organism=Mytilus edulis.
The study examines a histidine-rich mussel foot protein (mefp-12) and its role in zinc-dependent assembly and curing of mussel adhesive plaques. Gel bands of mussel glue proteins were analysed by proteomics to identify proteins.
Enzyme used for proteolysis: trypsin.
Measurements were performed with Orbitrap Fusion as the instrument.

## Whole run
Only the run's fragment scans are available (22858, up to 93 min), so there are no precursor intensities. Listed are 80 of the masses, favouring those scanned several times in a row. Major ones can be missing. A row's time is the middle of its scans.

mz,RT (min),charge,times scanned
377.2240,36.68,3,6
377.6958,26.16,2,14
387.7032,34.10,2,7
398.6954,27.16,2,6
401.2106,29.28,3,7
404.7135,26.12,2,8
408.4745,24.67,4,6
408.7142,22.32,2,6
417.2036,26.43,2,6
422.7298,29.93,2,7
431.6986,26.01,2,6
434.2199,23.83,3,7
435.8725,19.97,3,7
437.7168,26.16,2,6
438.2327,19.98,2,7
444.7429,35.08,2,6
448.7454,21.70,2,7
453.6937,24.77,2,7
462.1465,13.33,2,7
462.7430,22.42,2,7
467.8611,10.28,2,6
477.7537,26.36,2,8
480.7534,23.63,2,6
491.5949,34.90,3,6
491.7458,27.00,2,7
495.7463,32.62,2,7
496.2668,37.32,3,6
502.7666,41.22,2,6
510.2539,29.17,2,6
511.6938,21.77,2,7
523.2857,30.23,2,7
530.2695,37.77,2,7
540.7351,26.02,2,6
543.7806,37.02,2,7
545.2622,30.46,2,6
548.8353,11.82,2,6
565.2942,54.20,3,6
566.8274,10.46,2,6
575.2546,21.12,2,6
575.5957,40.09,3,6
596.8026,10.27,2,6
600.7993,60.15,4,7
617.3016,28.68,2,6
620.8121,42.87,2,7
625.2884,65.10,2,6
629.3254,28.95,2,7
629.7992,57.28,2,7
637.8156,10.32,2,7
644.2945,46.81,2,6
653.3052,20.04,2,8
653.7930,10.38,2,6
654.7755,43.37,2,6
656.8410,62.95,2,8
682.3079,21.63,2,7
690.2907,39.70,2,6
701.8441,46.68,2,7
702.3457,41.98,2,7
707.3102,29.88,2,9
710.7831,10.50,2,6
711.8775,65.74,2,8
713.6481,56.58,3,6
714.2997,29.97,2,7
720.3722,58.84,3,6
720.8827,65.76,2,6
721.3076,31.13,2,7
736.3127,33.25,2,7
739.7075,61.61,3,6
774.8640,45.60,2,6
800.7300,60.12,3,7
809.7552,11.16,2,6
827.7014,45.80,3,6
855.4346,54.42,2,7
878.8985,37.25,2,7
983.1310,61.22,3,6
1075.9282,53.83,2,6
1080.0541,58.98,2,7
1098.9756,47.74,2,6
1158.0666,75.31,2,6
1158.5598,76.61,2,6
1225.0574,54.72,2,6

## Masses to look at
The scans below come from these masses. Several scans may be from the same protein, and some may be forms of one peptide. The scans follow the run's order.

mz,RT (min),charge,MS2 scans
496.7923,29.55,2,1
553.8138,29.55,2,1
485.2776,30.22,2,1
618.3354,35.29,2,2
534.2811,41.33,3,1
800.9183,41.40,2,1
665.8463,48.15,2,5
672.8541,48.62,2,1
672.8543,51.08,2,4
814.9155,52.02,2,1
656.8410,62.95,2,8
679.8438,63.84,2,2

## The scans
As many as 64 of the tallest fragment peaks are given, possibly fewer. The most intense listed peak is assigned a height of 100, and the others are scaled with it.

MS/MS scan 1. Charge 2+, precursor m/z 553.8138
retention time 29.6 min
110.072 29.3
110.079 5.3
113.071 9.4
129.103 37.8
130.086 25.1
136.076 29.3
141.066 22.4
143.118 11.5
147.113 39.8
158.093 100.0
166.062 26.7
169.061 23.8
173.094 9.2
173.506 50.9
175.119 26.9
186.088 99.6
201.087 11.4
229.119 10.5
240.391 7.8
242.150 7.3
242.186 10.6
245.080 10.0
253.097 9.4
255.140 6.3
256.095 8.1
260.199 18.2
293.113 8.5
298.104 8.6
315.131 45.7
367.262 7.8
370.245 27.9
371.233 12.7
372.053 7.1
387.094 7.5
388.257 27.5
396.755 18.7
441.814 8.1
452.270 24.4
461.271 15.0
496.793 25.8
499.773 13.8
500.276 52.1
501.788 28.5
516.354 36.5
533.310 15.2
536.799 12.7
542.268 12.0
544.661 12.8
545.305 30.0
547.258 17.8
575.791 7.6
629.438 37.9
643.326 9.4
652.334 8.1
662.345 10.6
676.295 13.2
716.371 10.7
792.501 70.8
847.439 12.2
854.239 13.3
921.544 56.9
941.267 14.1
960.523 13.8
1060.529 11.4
Peak labels:
- a(2), 158.09
- b(2), 186.09
- y(6), 792.50
- y(7), 921.54
- b(3), 315.13
- y(1), 147.11
- y(5), 629.44
- y(1)-H2O, 129.10
- y(4), 516.35
- parent-NH3^2, 545.31
- immonium Y, 136.08
- y(3)-H2O, 370.25
- y(3), 388.26
- y(8)^2, 496.79
- y(1)-NH3, 130.09
- y(7)-H2O^2, 452.27
- b(2)-NH3, 169.06
- y(6)^2, 396.76
- y(2), 260.20
- int. YLKQ, 533.31
- y(7)^2, 461.27
- b(8), 960.52
- y(3)-NH3, 371.23
- b(7), 847.44
- int. AE, 201.09
- y(2)-H2O, 242.19
- int. AE-CO, 173.09
- b(3)-NH3, 298.10
- int. EY, 293.11
- int. QI, 242.15
Sequence: NAEYLKQIK
Confidence: 0.99

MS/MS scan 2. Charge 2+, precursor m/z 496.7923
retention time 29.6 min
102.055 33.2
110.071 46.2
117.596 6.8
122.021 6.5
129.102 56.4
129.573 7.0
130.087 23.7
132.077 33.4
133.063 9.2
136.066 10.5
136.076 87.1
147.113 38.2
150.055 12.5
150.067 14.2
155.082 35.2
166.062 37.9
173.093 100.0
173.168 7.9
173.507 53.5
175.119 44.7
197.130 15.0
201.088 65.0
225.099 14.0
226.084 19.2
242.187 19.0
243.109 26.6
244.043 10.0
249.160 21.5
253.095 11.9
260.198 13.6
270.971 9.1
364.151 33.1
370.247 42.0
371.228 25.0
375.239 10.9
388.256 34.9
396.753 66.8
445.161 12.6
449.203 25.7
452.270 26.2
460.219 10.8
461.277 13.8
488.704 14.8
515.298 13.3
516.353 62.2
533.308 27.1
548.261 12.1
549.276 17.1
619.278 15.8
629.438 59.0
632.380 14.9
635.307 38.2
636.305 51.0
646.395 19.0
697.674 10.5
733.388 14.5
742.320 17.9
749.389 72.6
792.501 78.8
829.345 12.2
Compared with scan 1, this peptide measures about 114.04 Da lighter. The peaks in common include scan 1's y(1), y(2), y(3), y(4), y(5), y(6), y(6)^2 and y(7)^2. Shifted by that mass: scan 1's b(3) to 201.09 (b(2) here), b(7) to 733.39 (b(6) here).
Peak labels:
- a(2), 173.09
- immonium Y, 136.08
- y(6), 792.50
- y(6)^2, 396.75
- b(2), 201.09
- y(4), 516.35
- y(5), 629.44
- y(1)-H2O, 129.10
- y(3)-H2O, 370.25
- y(1), 147.11
- y(3), 388.26
- immonium E, 102.06
- b(3), 364.15
- int. YLKQ, 533.31
- y(7)-H2O^2, 452.27
- y(3)-NH3, 371.23
- y(1)-NH3, 130.09
- y(2)-H2O, 242.19
- b(6), 733.39
- y(7)^2, 461.28
- y(2), 260.20
Sequence: AEYLKQIK
Confidence: 0.99

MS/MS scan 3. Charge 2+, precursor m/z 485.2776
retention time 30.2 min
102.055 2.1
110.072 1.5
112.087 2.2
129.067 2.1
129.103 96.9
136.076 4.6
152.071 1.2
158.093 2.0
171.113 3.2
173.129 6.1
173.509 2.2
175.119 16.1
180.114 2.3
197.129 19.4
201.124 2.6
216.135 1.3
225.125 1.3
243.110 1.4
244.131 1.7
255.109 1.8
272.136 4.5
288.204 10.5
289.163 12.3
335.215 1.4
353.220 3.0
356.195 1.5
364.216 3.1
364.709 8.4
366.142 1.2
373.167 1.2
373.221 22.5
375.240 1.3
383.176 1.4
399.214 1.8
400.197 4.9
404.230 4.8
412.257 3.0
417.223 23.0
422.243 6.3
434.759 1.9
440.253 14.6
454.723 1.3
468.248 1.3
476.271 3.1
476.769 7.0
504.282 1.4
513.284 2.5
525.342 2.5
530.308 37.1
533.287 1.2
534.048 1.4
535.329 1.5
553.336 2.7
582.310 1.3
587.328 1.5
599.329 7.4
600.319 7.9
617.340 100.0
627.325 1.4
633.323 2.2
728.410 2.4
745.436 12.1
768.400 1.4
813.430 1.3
Peak labels:
- y(5), 617.34
- y(4), 530.31
- y(3), 417.22
- y(6)^2, 373.22
- a(2), 197.13
- y(1), 175.12
- b(4), 440.25
- y(2), 289.16
- y(6), 745.44
- y(6)-NH3^2, 364.71
- y(5)-NH3, 600.32
- y(5)-H2O, 599.33
- parent-NH3^2, 476.77
- b(4)-H2O, 422.24
- int. SL-CO, 173.13
- y(3)-NH3, 400.20
- y(2)-NH3, 272.14
- parent-H2O^2, 476.27
- y(6)-H2O^2, 364.22
- b(3), 353.22
- a(4), 412.26
- b(5), 553.34
- int. SL, 201.12
- y(4)-NH3, 513.28
- a(5), 525.34
- y(6)-NH3, 728.41
- immonium R-NH3, 112.09
- y(1)-NH3, 158.09
- y(3)-H2O, 399.21
- b(5)-H2O, 535.33
- int. LQN, 356.20
- int. QN, 243.11
- b(2), 225.13
- int. KS, 216.14
Sequence: (pyro)-QIKSLQNR
Confidence: 0.99

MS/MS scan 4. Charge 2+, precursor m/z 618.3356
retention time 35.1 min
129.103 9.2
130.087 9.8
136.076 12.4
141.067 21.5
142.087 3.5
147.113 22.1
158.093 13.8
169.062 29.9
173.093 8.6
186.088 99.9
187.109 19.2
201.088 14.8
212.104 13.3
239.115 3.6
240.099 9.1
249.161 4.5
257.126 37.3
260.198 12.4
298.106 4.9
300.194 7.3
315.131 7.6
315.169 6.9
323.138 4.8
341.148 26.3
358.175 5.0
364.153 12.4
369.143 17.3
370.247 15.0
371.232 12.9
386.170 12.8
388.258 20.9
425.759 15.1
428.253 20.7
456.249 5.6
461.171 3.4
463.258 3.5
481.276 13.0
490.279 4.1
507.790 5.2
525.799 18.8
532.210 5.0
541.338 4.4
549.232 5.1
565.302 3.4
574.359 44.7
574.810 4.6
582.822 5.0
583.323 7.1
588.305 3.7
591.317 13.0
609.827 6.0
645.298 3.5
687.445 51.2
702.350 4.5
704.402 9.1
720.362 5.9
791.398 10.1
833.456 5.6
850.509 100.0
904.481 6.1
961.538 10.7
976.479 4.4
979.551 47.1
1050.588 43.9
Relative to scan 1, this peptide measures about 129.04 Da heavier. Recurring here: that scan's y(1), y(2) and y(3). Shifted by that mass, divided by the ion's charge: scan 1's b(7) to 976.48 (b(8) here), y(7) to 1050.59 (y(8) here), y(7)^2 to 525.80 (y(8)^2 here).
Peak labels:
- y(6), 850.51
- b(2), 186.09
- y(5), 687.45
- y(7), 979.55
- y(4), 574.36
- y(8), 1050.59
- b(3), 257.13
- b(2)-NH3, 169.06
- y(1), 147.11
- y(3), 388.26
- int. LK(cm)Q, 428.25
- y(8)^2, 525.80
- b(4)-NH3, 369.14
- y(6)^2, 425.76
- y(3)-H2O, 370.25
- int. AE, 201.09
- a(2), 158.09
- y(7)-H2O^2, 481.28
- int. YLK(cm)Q, 591.32
- y(3)-NH3, 371.23
- b(4), 386.17
- immonium Y, 136.08
- y(2), 260.20
- int. AEY, 364.15
- y(7)-H2O, 961.54
- y(1)-NH3, 130.09
- y(1)-H2O, 129.10
- b(3)-NH3, 240.10
- int. AE-CO, 173.09
- int. NAE, 315.13
- int. LK(cm), 300.19
- y(9)^2 M+1, 583.32
- int. K(cm)Q, 315.17
- parent-NH3^2, 609.83
- b(5), 549.23
- b(5)-NH3, 532.21
- a(4), 358.18
- y(9)^2, 582.82
- b(8), 976.48
- int. LK(cm)QI, 541.34
- y(7)^2, 490.28
- b(3)-H2O, 239.12
- int. YLK(cm), 463.26
- b(6)-NH3, 645.30
Sequence: ANAEYLK(cm)QIK
Confidence: 0.75

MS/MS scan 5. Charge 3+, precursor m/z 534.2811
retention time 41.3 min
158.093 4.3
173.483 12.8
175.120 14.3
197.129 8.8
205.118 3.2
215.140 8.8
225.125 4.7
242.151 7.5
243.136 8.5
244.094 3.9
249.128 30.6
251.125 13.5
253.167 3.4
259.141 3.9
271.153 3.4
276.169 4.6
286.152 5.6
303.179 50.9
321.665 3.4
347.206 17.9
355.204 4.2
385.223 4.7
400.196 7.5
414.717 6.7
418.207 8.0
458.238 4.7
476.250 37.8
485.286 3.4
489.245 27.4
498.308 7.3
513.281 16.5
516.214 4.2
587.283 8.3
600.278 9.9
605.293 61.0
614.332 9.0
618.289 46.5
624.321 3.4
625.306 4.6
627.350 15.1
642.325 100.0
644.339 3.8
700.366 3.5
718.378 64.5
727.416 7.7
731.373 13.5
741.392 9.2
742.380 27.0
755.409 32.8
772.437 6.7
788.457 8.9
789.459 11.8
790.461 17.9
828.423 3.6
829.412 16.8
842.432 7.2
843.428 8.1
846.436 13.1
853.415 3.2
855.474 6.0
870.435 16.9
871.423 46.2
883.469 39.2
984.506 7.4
Peak labels:
- b(5), 642.33
- y(6), 718.38
- y(5), 605.29
- b(7), 883.47
- y(4), 476.25
- b(6), 755.41
- y(3), 347.21
- y(7)-NH3, 829.41
- b(4), 513.28
- y(1), 175.12
- y(7), 846.44
- a(5), 614.33
- int. EL-CO, 215.14
- int. EL, 243.14
- y(5)-H2O, 587.28
- a(6), 727.42
- b(3), 400.20
- int. LQ, 242.15
- y(7)-H2O^2, 414.72
- a(7), 855.47
- int. RE, 286.15
- y(4)-H2O, 458.24
- int. EL-H2O, 225.13
- y(2), 276.17
- y(1)-NH3, 158.09
- y(2)-NH3, 259.14
- y(7)-H2O, 828.42
- y(6)-H2O, 700.37
- a(4), 485.29
- b(5)^2, 321.67
- b(2), 271.15
Sequence: NRELELQLEEATR
Confidence: 0.99
Probable second peptide in the scan: IRDLENELEADQR/3 at m/z 534.27, with y(2) 303.18, b(3) 385.22, y(3) 418.21, y(4) 489.25, b(4) 498.31, y(5) 618.29, b(5) 627.35, y(6) 731.37, b(6) 741.39, b(7) 870.44

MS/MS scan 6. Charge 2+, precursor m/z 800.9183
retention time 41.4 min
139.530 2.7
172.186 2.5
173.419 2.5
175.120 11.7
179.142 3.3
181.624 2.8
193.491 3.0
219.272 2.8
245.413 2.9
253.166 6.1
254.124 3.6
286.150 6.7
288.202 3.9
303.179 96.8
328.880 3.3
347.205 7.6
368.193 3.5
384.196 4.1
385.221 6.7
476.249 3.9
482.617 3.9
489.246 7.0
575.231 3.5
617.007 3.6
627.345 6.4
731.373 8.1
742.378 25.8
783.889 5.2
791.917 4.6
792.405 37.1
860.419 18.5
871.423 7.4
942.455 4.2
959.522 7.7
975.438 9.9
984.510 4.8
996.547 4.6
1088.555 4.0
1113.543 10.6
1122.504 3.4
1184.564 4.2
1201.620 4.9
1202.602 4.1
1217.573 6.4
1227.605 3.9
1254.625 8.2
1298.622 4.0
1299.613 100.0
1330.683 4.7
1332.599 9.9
The same neutral mass as scan 5, at another charge and at about the same time. The peaks in common include that scan's y(1), y(3) and y(4).
Peak labels:
- parent-NH3^2, 792.41
- y(1), 175.12
- b(10), 1254.63
- y(8), 959.52
- y(3), 347.21
- y(10), 1201.62
- y(11), 1330.68
- b(8), 996.55
- parent-H2O^2, 791.92
- y(9), 1088.56
- y(4), 476.25
- b(2)-NH3, 254.12
Sequence: NRELELQLEEATR
Confidence: 0.99

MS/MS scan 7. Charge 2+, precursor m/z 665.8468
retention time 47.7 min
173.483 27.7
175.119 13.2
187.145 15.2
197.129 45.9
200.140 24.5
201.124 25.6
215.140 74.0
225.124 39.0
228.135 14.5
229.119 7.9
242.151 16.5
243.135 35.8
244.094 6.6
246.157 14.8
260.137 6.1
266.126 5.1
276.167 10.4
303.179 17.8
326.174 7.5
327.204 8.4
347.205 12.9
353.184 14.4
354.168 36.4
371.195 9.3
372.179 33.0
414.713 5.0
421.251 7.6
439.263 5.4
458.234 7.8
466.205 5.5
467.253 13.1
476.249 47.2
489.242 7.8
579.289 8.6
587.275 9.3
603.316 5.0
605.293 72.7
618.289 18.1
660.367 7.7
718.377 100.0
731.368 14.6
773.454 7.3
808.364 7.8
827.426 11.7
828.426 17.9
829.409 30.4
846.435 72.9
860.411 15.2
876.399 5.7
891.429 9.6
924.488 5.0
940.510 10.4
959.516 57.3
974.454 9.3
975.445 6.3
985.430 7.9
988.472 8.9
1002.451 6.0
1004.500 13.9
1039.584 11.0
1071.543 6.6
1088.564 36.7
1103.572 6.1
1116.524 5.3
Relative to scan 5, this peptide measures about 270.14 Da lighter. The peaks in common include that scan's y(1), y(2), y(3), y(4), y(5), y(6) and y(7). Moved by the same mass: scan 5's b(4) to 243.14 (b(2) here), b(5) to 372.18 (b(3) here).
Peak labels:
- y(6), 718.38
- a(2), 215.14
- y(7), 846.44
- y(5), 605.29
- y(8), 959.52
- y(4), 476.25
- b(2)-H2O, 225.12
- y(9), 1088.56
- b(3)-H2O, 354.17
- b(2), 243.14
- b(3), 372.18
- y(7)-NH3, 829.41
- y(7)-H2O, 828.43
- int. LQ, 242.15
- int. ELQ-H2O, 353.18
- y(1), 175.12
- b(4)-H2O, 467.25
- y(3), 347.21
- y(2), 276.17
- int. ELQ, 371.20
- y(4)-H2O, 458.23
- y(9)-NH3, 1071.54
- y(7)-H2O^2, 414.71
Sequence: ELELQLEEATR
Confidence: 0.99

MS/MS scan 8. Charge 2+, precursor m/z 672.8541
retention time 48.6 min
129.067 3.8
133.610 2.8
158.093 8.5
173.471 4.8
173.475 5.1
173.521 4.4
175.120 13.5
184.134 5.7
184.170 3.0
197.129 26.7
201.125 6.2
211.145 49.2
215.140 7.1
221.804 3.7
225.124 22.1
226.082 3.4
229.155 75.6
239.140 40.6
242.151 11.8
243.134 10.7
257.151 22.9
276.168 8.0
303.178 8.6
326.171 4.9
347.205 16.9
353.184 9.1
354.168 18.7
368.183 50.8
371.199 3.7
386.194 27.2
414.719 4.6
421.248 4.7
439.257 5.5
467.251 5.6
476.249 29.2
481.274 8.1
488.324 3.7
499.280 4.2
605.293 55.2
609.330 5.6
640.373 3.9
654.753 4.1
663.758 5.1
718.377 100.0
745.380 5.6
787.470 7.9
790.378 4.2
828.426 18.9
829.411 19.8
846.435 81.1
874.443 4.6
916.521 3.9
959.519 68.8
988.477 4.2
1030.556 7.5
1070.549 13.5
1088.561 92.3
Compared with scan 7, this peptide measures about 14.01 Da heavier. The peaks in common include that scan's y(2), y(3), y(4), y(5), y(6), y(7), y(8) and y(9). Shifted by that mass: that scan's b(2) to 257.15, b(3) to 386.19.
Peak labels:
- y(6), 718.38
- y(9), 1088.56
- y(7), 846.44
- a(2), 229.16
- y(8), 959.52
- y(5), 605.29
- b(3)-H2O, 368.18
- b(2)-H2O, 239.14
- y(4), 476.25
- b(3), 386.19
- b(2), 257.15
- int. LE-H2O, 225.12
- y(7)-NH3, 829.41
- y(7)-H2O, 828.43
- y(3), 347.21
- y(9)-H2O, 1070.55
- y(1), 175.12
- int. LQ, 242.15
- int. LE, 243.13
- y(1)-NH3, 158.09
- y(2), 276.17
- int. LE-CO, 215.14
- b(5)-H2O, 609.33
- y(7)-H2O^2, 414.72
- b(4), 499.28
Sequence: E(me)LELQLEEATR
Confidence: 0.90

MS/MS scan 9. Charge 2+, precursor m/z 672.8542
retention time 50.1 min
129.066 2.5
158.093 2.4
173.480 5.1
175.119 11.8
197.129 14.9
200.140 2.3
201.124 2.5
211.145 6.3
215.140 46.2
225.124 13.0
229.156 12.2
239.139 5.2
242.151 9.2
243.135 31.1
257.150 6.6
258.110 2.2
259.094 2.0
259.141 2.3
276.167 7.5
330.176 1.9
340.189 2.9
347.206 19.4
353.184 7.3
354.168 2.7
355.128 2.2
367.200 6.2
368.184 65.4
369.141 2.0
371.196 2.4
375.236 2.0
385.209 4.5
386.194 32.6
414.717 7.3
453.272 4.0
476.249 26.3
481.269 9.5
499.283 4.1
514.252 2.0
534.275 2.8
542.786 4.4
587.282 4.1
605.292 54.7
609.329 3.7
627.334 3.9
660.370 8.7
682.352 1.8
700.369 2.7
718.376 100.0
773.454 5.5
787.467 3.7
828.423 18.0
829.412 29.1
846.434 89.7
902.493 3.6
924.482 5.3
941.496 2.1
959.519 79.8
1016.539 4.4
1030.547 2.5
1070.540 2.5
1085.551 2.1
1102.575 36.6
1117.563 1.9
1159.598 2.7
Same precursor as scan 8. A modification may sit on another residue here, which would move the fragments between the two sites. Shared peaks include that scan's y(1), y(2), y(3), y(4), y(5), y(6), y(7) and y(8).
Peak labels:
- y(6), 718.38
- y(7), 846.43
- y(8), 959.52
- b(3)-H2O, 368.18
- y(5), 605.29
- a(2), 215.14
- y(9), 1102.58
- b(3), 386.19
- b(2), 243.14
- y(7)-NH3, 829.41
- y(4), 476.25
- y(3), 347.21
- y(7)-H2O, 828.42
- b(2)-H2O, 225.12
- int. LE(me)-CO, 229.16
- y(1), 175.12
- b(4)-H2O, 481.27
- int. LQ, 242.15
- y(2), 276.17
- y(7)-H2O^2, 414.72
- int. QLE-H2O, 353.18
- int. LE(me), 257.15
- int. E(me)LQ-H2O, 367.20
- int. LE(me)-H2O, 239.14
- int. E(me)LQ, 385.21
- y(9)-H2O^2, 542.79
- y(5)-H2O, 587.28
- b(4), 499.28
- b(5), 627.33
- b(5)-H2O, 609.33
- y(6)-H2O, 700.37
- int. QLE, 371.20
- y(1)-NH3, 158.09
- y(2)-NH3, 259.14
- y(9)-NH3, 1085.55
- int. EE, 259.09
- y(3)-NH3, 330.18
Sequence: ELE(me)LQLEEATR
Confidence: 0.90

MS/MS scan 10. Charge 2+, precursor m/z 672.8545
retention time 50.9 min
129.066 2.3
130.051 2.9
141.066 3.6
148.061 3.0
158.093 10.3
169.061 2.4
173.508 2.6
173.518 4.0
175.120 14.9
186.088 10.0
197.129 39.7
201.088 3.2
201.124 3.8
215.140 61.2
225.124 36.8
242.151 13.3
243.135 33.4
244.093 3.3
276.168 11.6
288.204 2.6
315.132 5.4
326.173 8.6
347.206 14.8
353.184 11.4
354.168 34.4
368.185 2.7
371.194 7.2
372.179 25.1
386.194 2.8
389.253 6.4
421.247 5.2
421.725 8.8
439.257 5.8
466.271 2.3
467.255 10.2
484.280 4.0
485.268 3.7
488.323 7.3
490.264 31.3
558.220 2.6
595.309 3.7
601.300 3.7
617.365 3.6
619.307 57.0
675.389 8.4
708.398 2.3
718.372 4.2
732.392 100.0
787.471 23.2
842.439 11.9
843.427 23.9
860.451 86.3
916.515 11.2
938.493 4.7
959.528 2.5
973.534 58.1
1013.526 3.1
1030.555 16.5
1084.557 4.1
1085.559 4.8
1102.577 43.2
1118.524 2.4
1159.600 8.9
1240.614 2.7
The same precursor as scan 9. A modification may sit on another residue here, which would move the fragments between the two sites. Shared peaks include that scan's b(2), y(1), y(2), y(3) and y(9).
Peak labels:
- y(6), 732.39
- y(7), 860.45
- a(2), 215.14
- y(8), 973.53
- y(5), 619.31
- y(9), 1102.58
- b(2)-H2O, 225.12
- b(3)-H2O, 354.17
- b(2), 243.14
- y(4), 490.26
- b(3), 372.18
- y(7)-NH3, 843.43
- y(1), 175.12
- y(3), 347.21
- int. LQ, 242.15
- y(7)-H2O, 842.44
- y(2), 276.17
- int. ELQ-H2O, 353.18
- y(1)-NH3, 158.09
- b(4)-H2O, 467.26
- y(7)-H2O^2, 421.73
- int. ELQ, 371.19
- y(9)-NH3, 1085.56
- int. LELQ, 484.28
- y(5)-H2O, 601.30
- b(5)-H2O, 595.31
- int. LEE(me), 386.19
- int. LEE(me)-H2O, 368.19
- b(6)-H2O, 708.40
Sequence: ELELQLEE(me)ATR
Confidence: 0.90

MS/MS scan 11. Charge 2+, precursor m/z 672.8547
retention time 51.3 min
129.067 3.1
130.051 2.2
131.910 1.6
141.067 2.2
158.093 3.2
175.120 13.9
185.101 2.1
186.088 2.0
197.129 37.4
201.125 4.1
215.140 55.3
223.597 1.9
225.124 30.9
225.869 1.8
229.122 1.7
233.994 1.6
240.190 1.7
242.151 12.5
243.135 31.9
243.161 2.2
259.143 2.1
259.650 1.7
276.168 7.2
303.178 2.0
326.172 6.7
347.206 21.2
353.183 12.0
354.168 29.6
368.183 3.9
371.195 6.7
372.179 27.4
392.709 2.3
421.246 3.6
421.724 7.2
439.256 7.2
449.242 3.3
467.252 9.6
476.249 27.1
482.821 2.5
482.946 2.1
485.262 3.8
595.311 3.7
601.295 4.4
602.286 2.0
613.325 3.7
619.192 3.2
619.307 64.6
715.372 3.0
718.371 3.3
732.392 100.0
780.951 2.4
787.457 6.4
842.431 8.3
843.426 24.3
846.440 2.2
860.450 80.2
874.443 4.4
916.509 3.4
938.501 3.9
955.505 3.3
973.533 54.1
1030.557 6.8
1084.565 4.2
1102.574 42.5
Same precursor as scan 10 and at about the same time. A modification may sit on another residue here, which would move the fragments between the two sites. Shared peaks include that scan's y(1), y(2), y(3), y(5), y(6), y(7), y(8) and y(9).
Peak labels:
- y(6), 732.39
- y(7), 860.45
- y(5), 619.31
- a(2), 215.14
- y(8), 973.53
- y(9), 1102.57
- b(2), 243.14
- b(2)-H2O, 225.12
- b(3)-H2O, 354.17
- b(3), 372.18
- y(4), 476.25
- y(7)-NH3, 843.43
- y(3), 347.21
- y(1), 175.12
- int. LQ, 242.15
- int. ELQ-H2O, 353.18
- b(4)-H2O, 467.25
- y(7)-H2O^2, 421.72
- y(2), 276.17
- int. ELQ, 371.20
- y(5)-H2O, 601.30
- y(9)-H2O, 1084.57
- b(4), 485.26
- b(5), 613.33
- b(5)-H2O, 595.31
- y(1)-NH3, 158.09
- y(2)-NH3, 259.14
- y(5)-NH3, 602.29
Sequence: ELELQLE(me)EATR
Confidence: 0.90

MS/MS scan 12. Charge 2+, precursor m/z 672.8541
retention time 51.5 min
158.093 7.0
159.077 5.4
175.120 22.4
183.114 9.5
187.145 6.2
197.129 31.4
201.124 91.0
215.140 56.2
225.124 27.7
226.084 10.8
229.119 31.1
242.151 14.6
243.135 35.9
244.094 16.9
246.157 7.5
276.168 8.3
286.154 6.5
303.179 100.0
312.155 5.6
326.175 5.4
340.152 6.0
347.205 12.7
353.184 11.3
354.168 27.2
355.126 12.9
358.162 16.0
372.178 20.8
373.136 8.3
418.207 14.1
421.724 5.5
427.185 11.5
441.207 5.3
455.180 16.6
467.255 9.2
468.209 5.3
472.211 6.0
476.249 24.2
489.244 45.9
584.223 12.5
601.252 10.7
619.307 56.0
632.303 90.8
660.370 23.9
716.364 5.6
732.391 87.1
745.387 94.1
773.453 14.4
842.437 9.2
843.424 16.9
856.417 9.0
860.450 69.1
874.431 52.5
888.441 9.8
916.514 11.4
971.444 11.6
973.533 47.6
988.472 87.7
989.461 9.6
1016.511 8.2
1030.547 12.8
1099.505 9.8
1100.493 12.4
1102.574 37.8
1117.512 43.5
The same precursor as scan 8, but 3 min later. A modification may sit on another residue here, which would move the fragments between the two sites. Recurring here: scan 8's y(1), y(2), y(3) and y(4).
Peak labels:
- y(6), 732.39
- y(7), 860.45
- a(2), 215.14
- y(5), 619.31
- y(8), 973.53
- y(9), 1102.57
- b(2), 243.14
- b(2)-H2O, 225.12
- b(3)-H2O, 354.17
- y(4), 476.25
- y(1), 175.12
- b(3), 372.18
- y(7)-NH3, 843.42
- y(3), 347.21
- b(4)-H2O, 467.26
- y(7)-H2O, 842.44
- y(2), 276.17
- y(1)-NH3, 158.09
- y(7)-H2O^2, 421.72
Sequence: ELELQLE(me)EATR
Confidence: 0.90

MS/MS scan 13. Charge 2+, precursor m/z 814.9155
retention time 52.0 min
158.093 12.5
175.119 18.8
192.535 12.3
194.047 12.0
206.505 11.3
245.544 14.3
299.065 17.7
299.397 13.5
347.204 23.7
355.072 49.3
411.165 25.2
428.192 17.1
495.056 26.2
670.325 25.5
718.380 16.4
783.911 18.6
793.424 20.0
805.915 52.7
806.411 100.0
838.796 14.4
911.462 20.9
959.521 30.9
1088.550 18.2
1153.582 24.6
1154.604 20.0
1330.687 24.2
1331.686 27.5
Relative to scan 6, the neutral mass is about 27.99 Da heavier. Recurring here: scan 6's y(1), y(3), y(8), y(9) and y(11).
Peak labels:
- parent-NH3^2, 806.41
- parent-H2O^2, 805.92
- y(8), 959.52
- y(11) M+1, 1331.69
- b(5), 670.33
- b(3)-NH3, 411.17
- b(9), 1153.58
- y(11), 1330.69
- y(3), 347.20
- b(7), 911.46
- y(1), 175.12
- y(9), 1088.55
- b(3), 428.19
- y(6), 718.38
- y(1)-NH3, 158.09
Sequence: (fo)-NRELELQLEEATR
Confidence: 0.85

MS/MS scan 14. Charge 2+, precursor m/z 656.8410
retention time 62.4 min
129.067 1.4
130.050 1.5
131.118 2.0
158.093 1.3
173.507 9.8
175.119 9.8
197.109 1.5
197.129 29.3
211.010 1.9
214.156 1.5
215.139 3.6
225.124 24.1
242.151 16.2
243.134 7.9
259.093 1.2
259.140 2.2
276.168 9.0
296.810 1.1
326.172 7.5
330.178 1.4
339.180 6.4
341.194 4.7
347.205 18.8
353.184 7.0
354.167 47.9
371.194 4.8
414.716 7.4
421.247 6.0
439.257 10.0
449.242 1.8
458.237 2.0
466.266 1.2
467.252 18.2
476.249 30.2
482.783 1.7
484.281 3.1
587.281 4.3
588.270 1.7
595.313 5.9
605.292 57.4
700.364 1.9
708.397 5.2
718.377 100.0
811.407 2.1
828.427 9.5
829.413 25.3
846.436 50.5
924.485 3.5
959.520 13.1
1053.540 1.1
Compared with scan 7, this peptide measures about 18.01 Da lighter. Recurring here: scan 7's y(1), y(2), y(3), y(4), y(5), y(6), y(7) and y(8). Shifted by that mass: scan 7's b(3) to 354.17.
Peak labels:
- y(6), 718.38
- y(5), 605.29
- y(7), 846.44
- b(3), 354.17
- y(4), 476.25
- y(7)-NH3, 829.41
- b(2)-H2O, 225.12
- y(3), 347.21
- b(4), 467.25
- int. LQ, 242.15
- y(8), 959.52
- a(4), 439.26
- y(1), 175.12
- y(7)-H2O, 828.43
- y(2), 276.17
- b(2), 243.13
- a(3), 326.17
- y(7)-H2O^2, 414.72
- int. E(-h2o)LQ, 353.18
- b(5), 595.31
- b(6), 708.40
- int. QLE, 371.19
- y(5)-H2O, 587.28
- a(2), 215.14
- int. LQLE, 484.28
- y(2)-NH3, 259.14
- y(4)-H2O, 458.24
- y(6)-H2O, 700.36
- b(4)-H2O, 449.24
- y(5)-NH3, 588.27
- int. LQ-CO, 214.16
- y(3)-NH3, 330.18
- y(1)-NH3, 158.09
- int. LE(-h2o)LQ, 466.27
- int. EE, 259.09
Sequence: ELE(-h2o)LQLEEATR
Confidence: 0.90

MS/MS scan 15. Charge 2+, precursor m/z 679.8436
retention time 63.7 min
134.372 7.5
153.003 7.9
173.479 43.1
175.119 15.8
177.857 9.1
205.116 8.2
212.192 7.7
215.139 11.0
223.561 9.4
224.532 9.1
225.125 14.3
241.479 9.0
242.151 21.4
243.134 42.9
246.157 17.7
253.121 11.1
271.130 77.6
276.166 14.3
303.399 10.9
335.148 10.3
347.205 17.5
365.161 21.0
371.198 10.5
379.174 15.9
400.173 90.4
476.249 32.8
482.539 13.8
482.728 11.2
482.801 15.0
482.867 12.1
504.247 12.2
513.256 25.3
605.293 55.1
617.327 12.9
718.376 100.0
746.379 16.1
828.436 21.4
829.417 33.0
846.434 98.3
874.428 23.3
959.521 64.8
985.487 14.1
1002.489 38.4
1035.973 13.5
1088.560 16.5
Relative to scan 7, this peptide measures about 27.99 Da heavier. Recurring here: that scan's y(2), y(3), y(4), y(5), y(6), y(7), y(8) and y(9). Shifted by that mass: that scan's b(2) to 271.13, b(3) to 400.17.
Peak labels:
- y(6), 718.38
- y(7), 846.43
- b(3), 400.17
- b(2), 271.13
- y(8), 959.52
- y(5), 605.29
- a(2), 243.13
- y(4), 476.25
- b(4), 513.26
- int. LQ, 242.15
- y(3), 347.21
- y(9), 1088.56
- y(1), 175.12
- y(2), 276.17
- b(2)-H2O, 253.12
Sequence: (fo)-ELELQLEEATR
Confidence: 0.90

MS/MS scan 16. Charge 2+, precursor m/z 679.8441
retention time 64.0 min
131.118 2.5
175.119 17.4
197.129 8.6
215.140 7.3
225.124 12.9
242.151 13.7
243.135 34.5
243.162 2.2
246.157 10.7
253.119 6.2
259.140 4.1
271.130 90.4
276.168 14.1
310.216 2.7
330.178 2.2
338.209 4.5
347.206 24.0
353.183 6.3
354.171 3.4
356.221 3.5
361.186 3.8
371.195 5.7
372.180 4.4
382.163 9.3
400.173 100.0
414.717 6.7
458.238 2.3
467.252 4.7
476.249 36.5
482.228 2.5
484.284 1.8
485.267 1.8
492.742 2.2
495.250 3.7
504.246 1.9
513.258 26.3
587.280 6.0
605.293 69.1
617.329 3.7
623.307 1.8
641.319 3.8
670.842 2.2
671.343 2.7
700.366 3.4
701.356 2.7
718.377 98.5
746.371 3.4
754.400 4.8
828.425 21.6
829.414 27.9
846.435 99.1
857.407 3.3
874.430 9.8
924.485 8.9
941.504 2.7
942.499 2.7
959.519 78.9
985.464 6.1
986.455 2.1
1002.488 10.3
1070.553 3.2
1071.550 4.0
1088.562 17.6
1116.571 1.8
Same precursor as scan 15 and at about the same time. Recurring here: scan 15's y(2), y(3), y(4), y(5), y(6), y(7), y(8) and y(9).
Peak labels:
- b(3), 400.17
- y(7), 846.44
- y(6), 718.38
- b(2), 271.13
- y(8), 959.52
- y(5), 605.29
- y(4), 476.25
- a(2), 243.14
- y(7)-NH3, 829.41
- b(4), 513.26
- y(3), 347.21
- y(7)-H2O, 828.43
- y(9), 1088.56
- y(1), 175.12
- y(2), 276.17
- int. LQ, 242.15
- b(3)-H2O, 382.16
- y(7)-H2O^2, 414.72
- int. ELQ-H2O, 353.18
- b(2)-H2O, 253.12
- y(5)-H2O, 587.28
- int. ELQ, 371.20
- b(6), 754.40
- int. LEL-H2O, 338.21
- a(3), 372.18
- y(2)-NH3, 259.14
- y(9)-H2O M+1, 1071.55
- b(5), 641.32
- b(4)-H2O, 495.25
- int. LEL, 356.22
- y(6)-H2O, 700.37
- y(9)-H2O, 1070.55
- parent-H2O^2 M+1, 671.34
- y(8)-NH3, 942.50
- y(6)-NH3, 701.36
- y(8)-H2O, 941.50
- y(4)-H2O, 458.24
- y(3)-NH3, 330.18
- parent-H2O^2, 670.84
- a(4), 485.27
- b(5)-H2O, 623.31
Sequence: (fo)-ELELQLEEATR
Confidence: 0.85

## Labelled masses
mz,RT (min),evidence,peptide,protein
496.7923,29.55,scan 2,AEYLKQIK,Paramyosin (A0A8S3RM96)
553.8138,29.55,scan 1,NAEYLKQIK,Paramyosin (A0A8S3RM96)
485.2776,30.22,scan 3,(pyro)-QIKSLQNR,Paramyosin (A0A8S3RM96)
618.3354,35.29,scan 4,ANAEYLK(cm)QIK (uncertain),"Paramyosin (A0A8S3RM96), if the peptide is right"
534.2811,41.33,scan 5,NRELELQLEEATR,Paramyosin (A0A8S3RM96)
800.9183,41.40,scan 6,NRELELQLEEATR,Paramyosin (A0A8S3RM96)
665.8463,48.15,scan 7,ELELQLEEATR,Paramyosin (A0A8S3RM96)
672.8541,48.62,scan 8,E(me)LELQLEEATR,Paramyosin (A0A8S3RM96)
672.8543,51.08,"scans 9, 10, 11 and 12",ELE(me)LQLEEATR,Paramyosin (A0A8S3RM96)
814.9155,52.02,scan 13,(fo)-NRELELQLEEATR,Paramyosin (A0A8S3RM96)
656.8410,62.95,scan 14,ELE(-h2o)LQLEEATR,Paramyosin (A0A8S3RM96)
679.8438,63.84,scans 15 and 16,(fo)-ELELQLEEATR,Paramyosin (A0A8S3RM96)

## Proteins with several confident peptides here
- Scans 1, 2, 3, 5, 6, 7, 8, 9, 10, 11, 12, 13, 14, 15 and 16: 5 peptides of Paramyosin (MEDL_24660, A0A8S3RM96). These scans cover residues 563-589 of its 869 residues. Scan 4 may belong here too.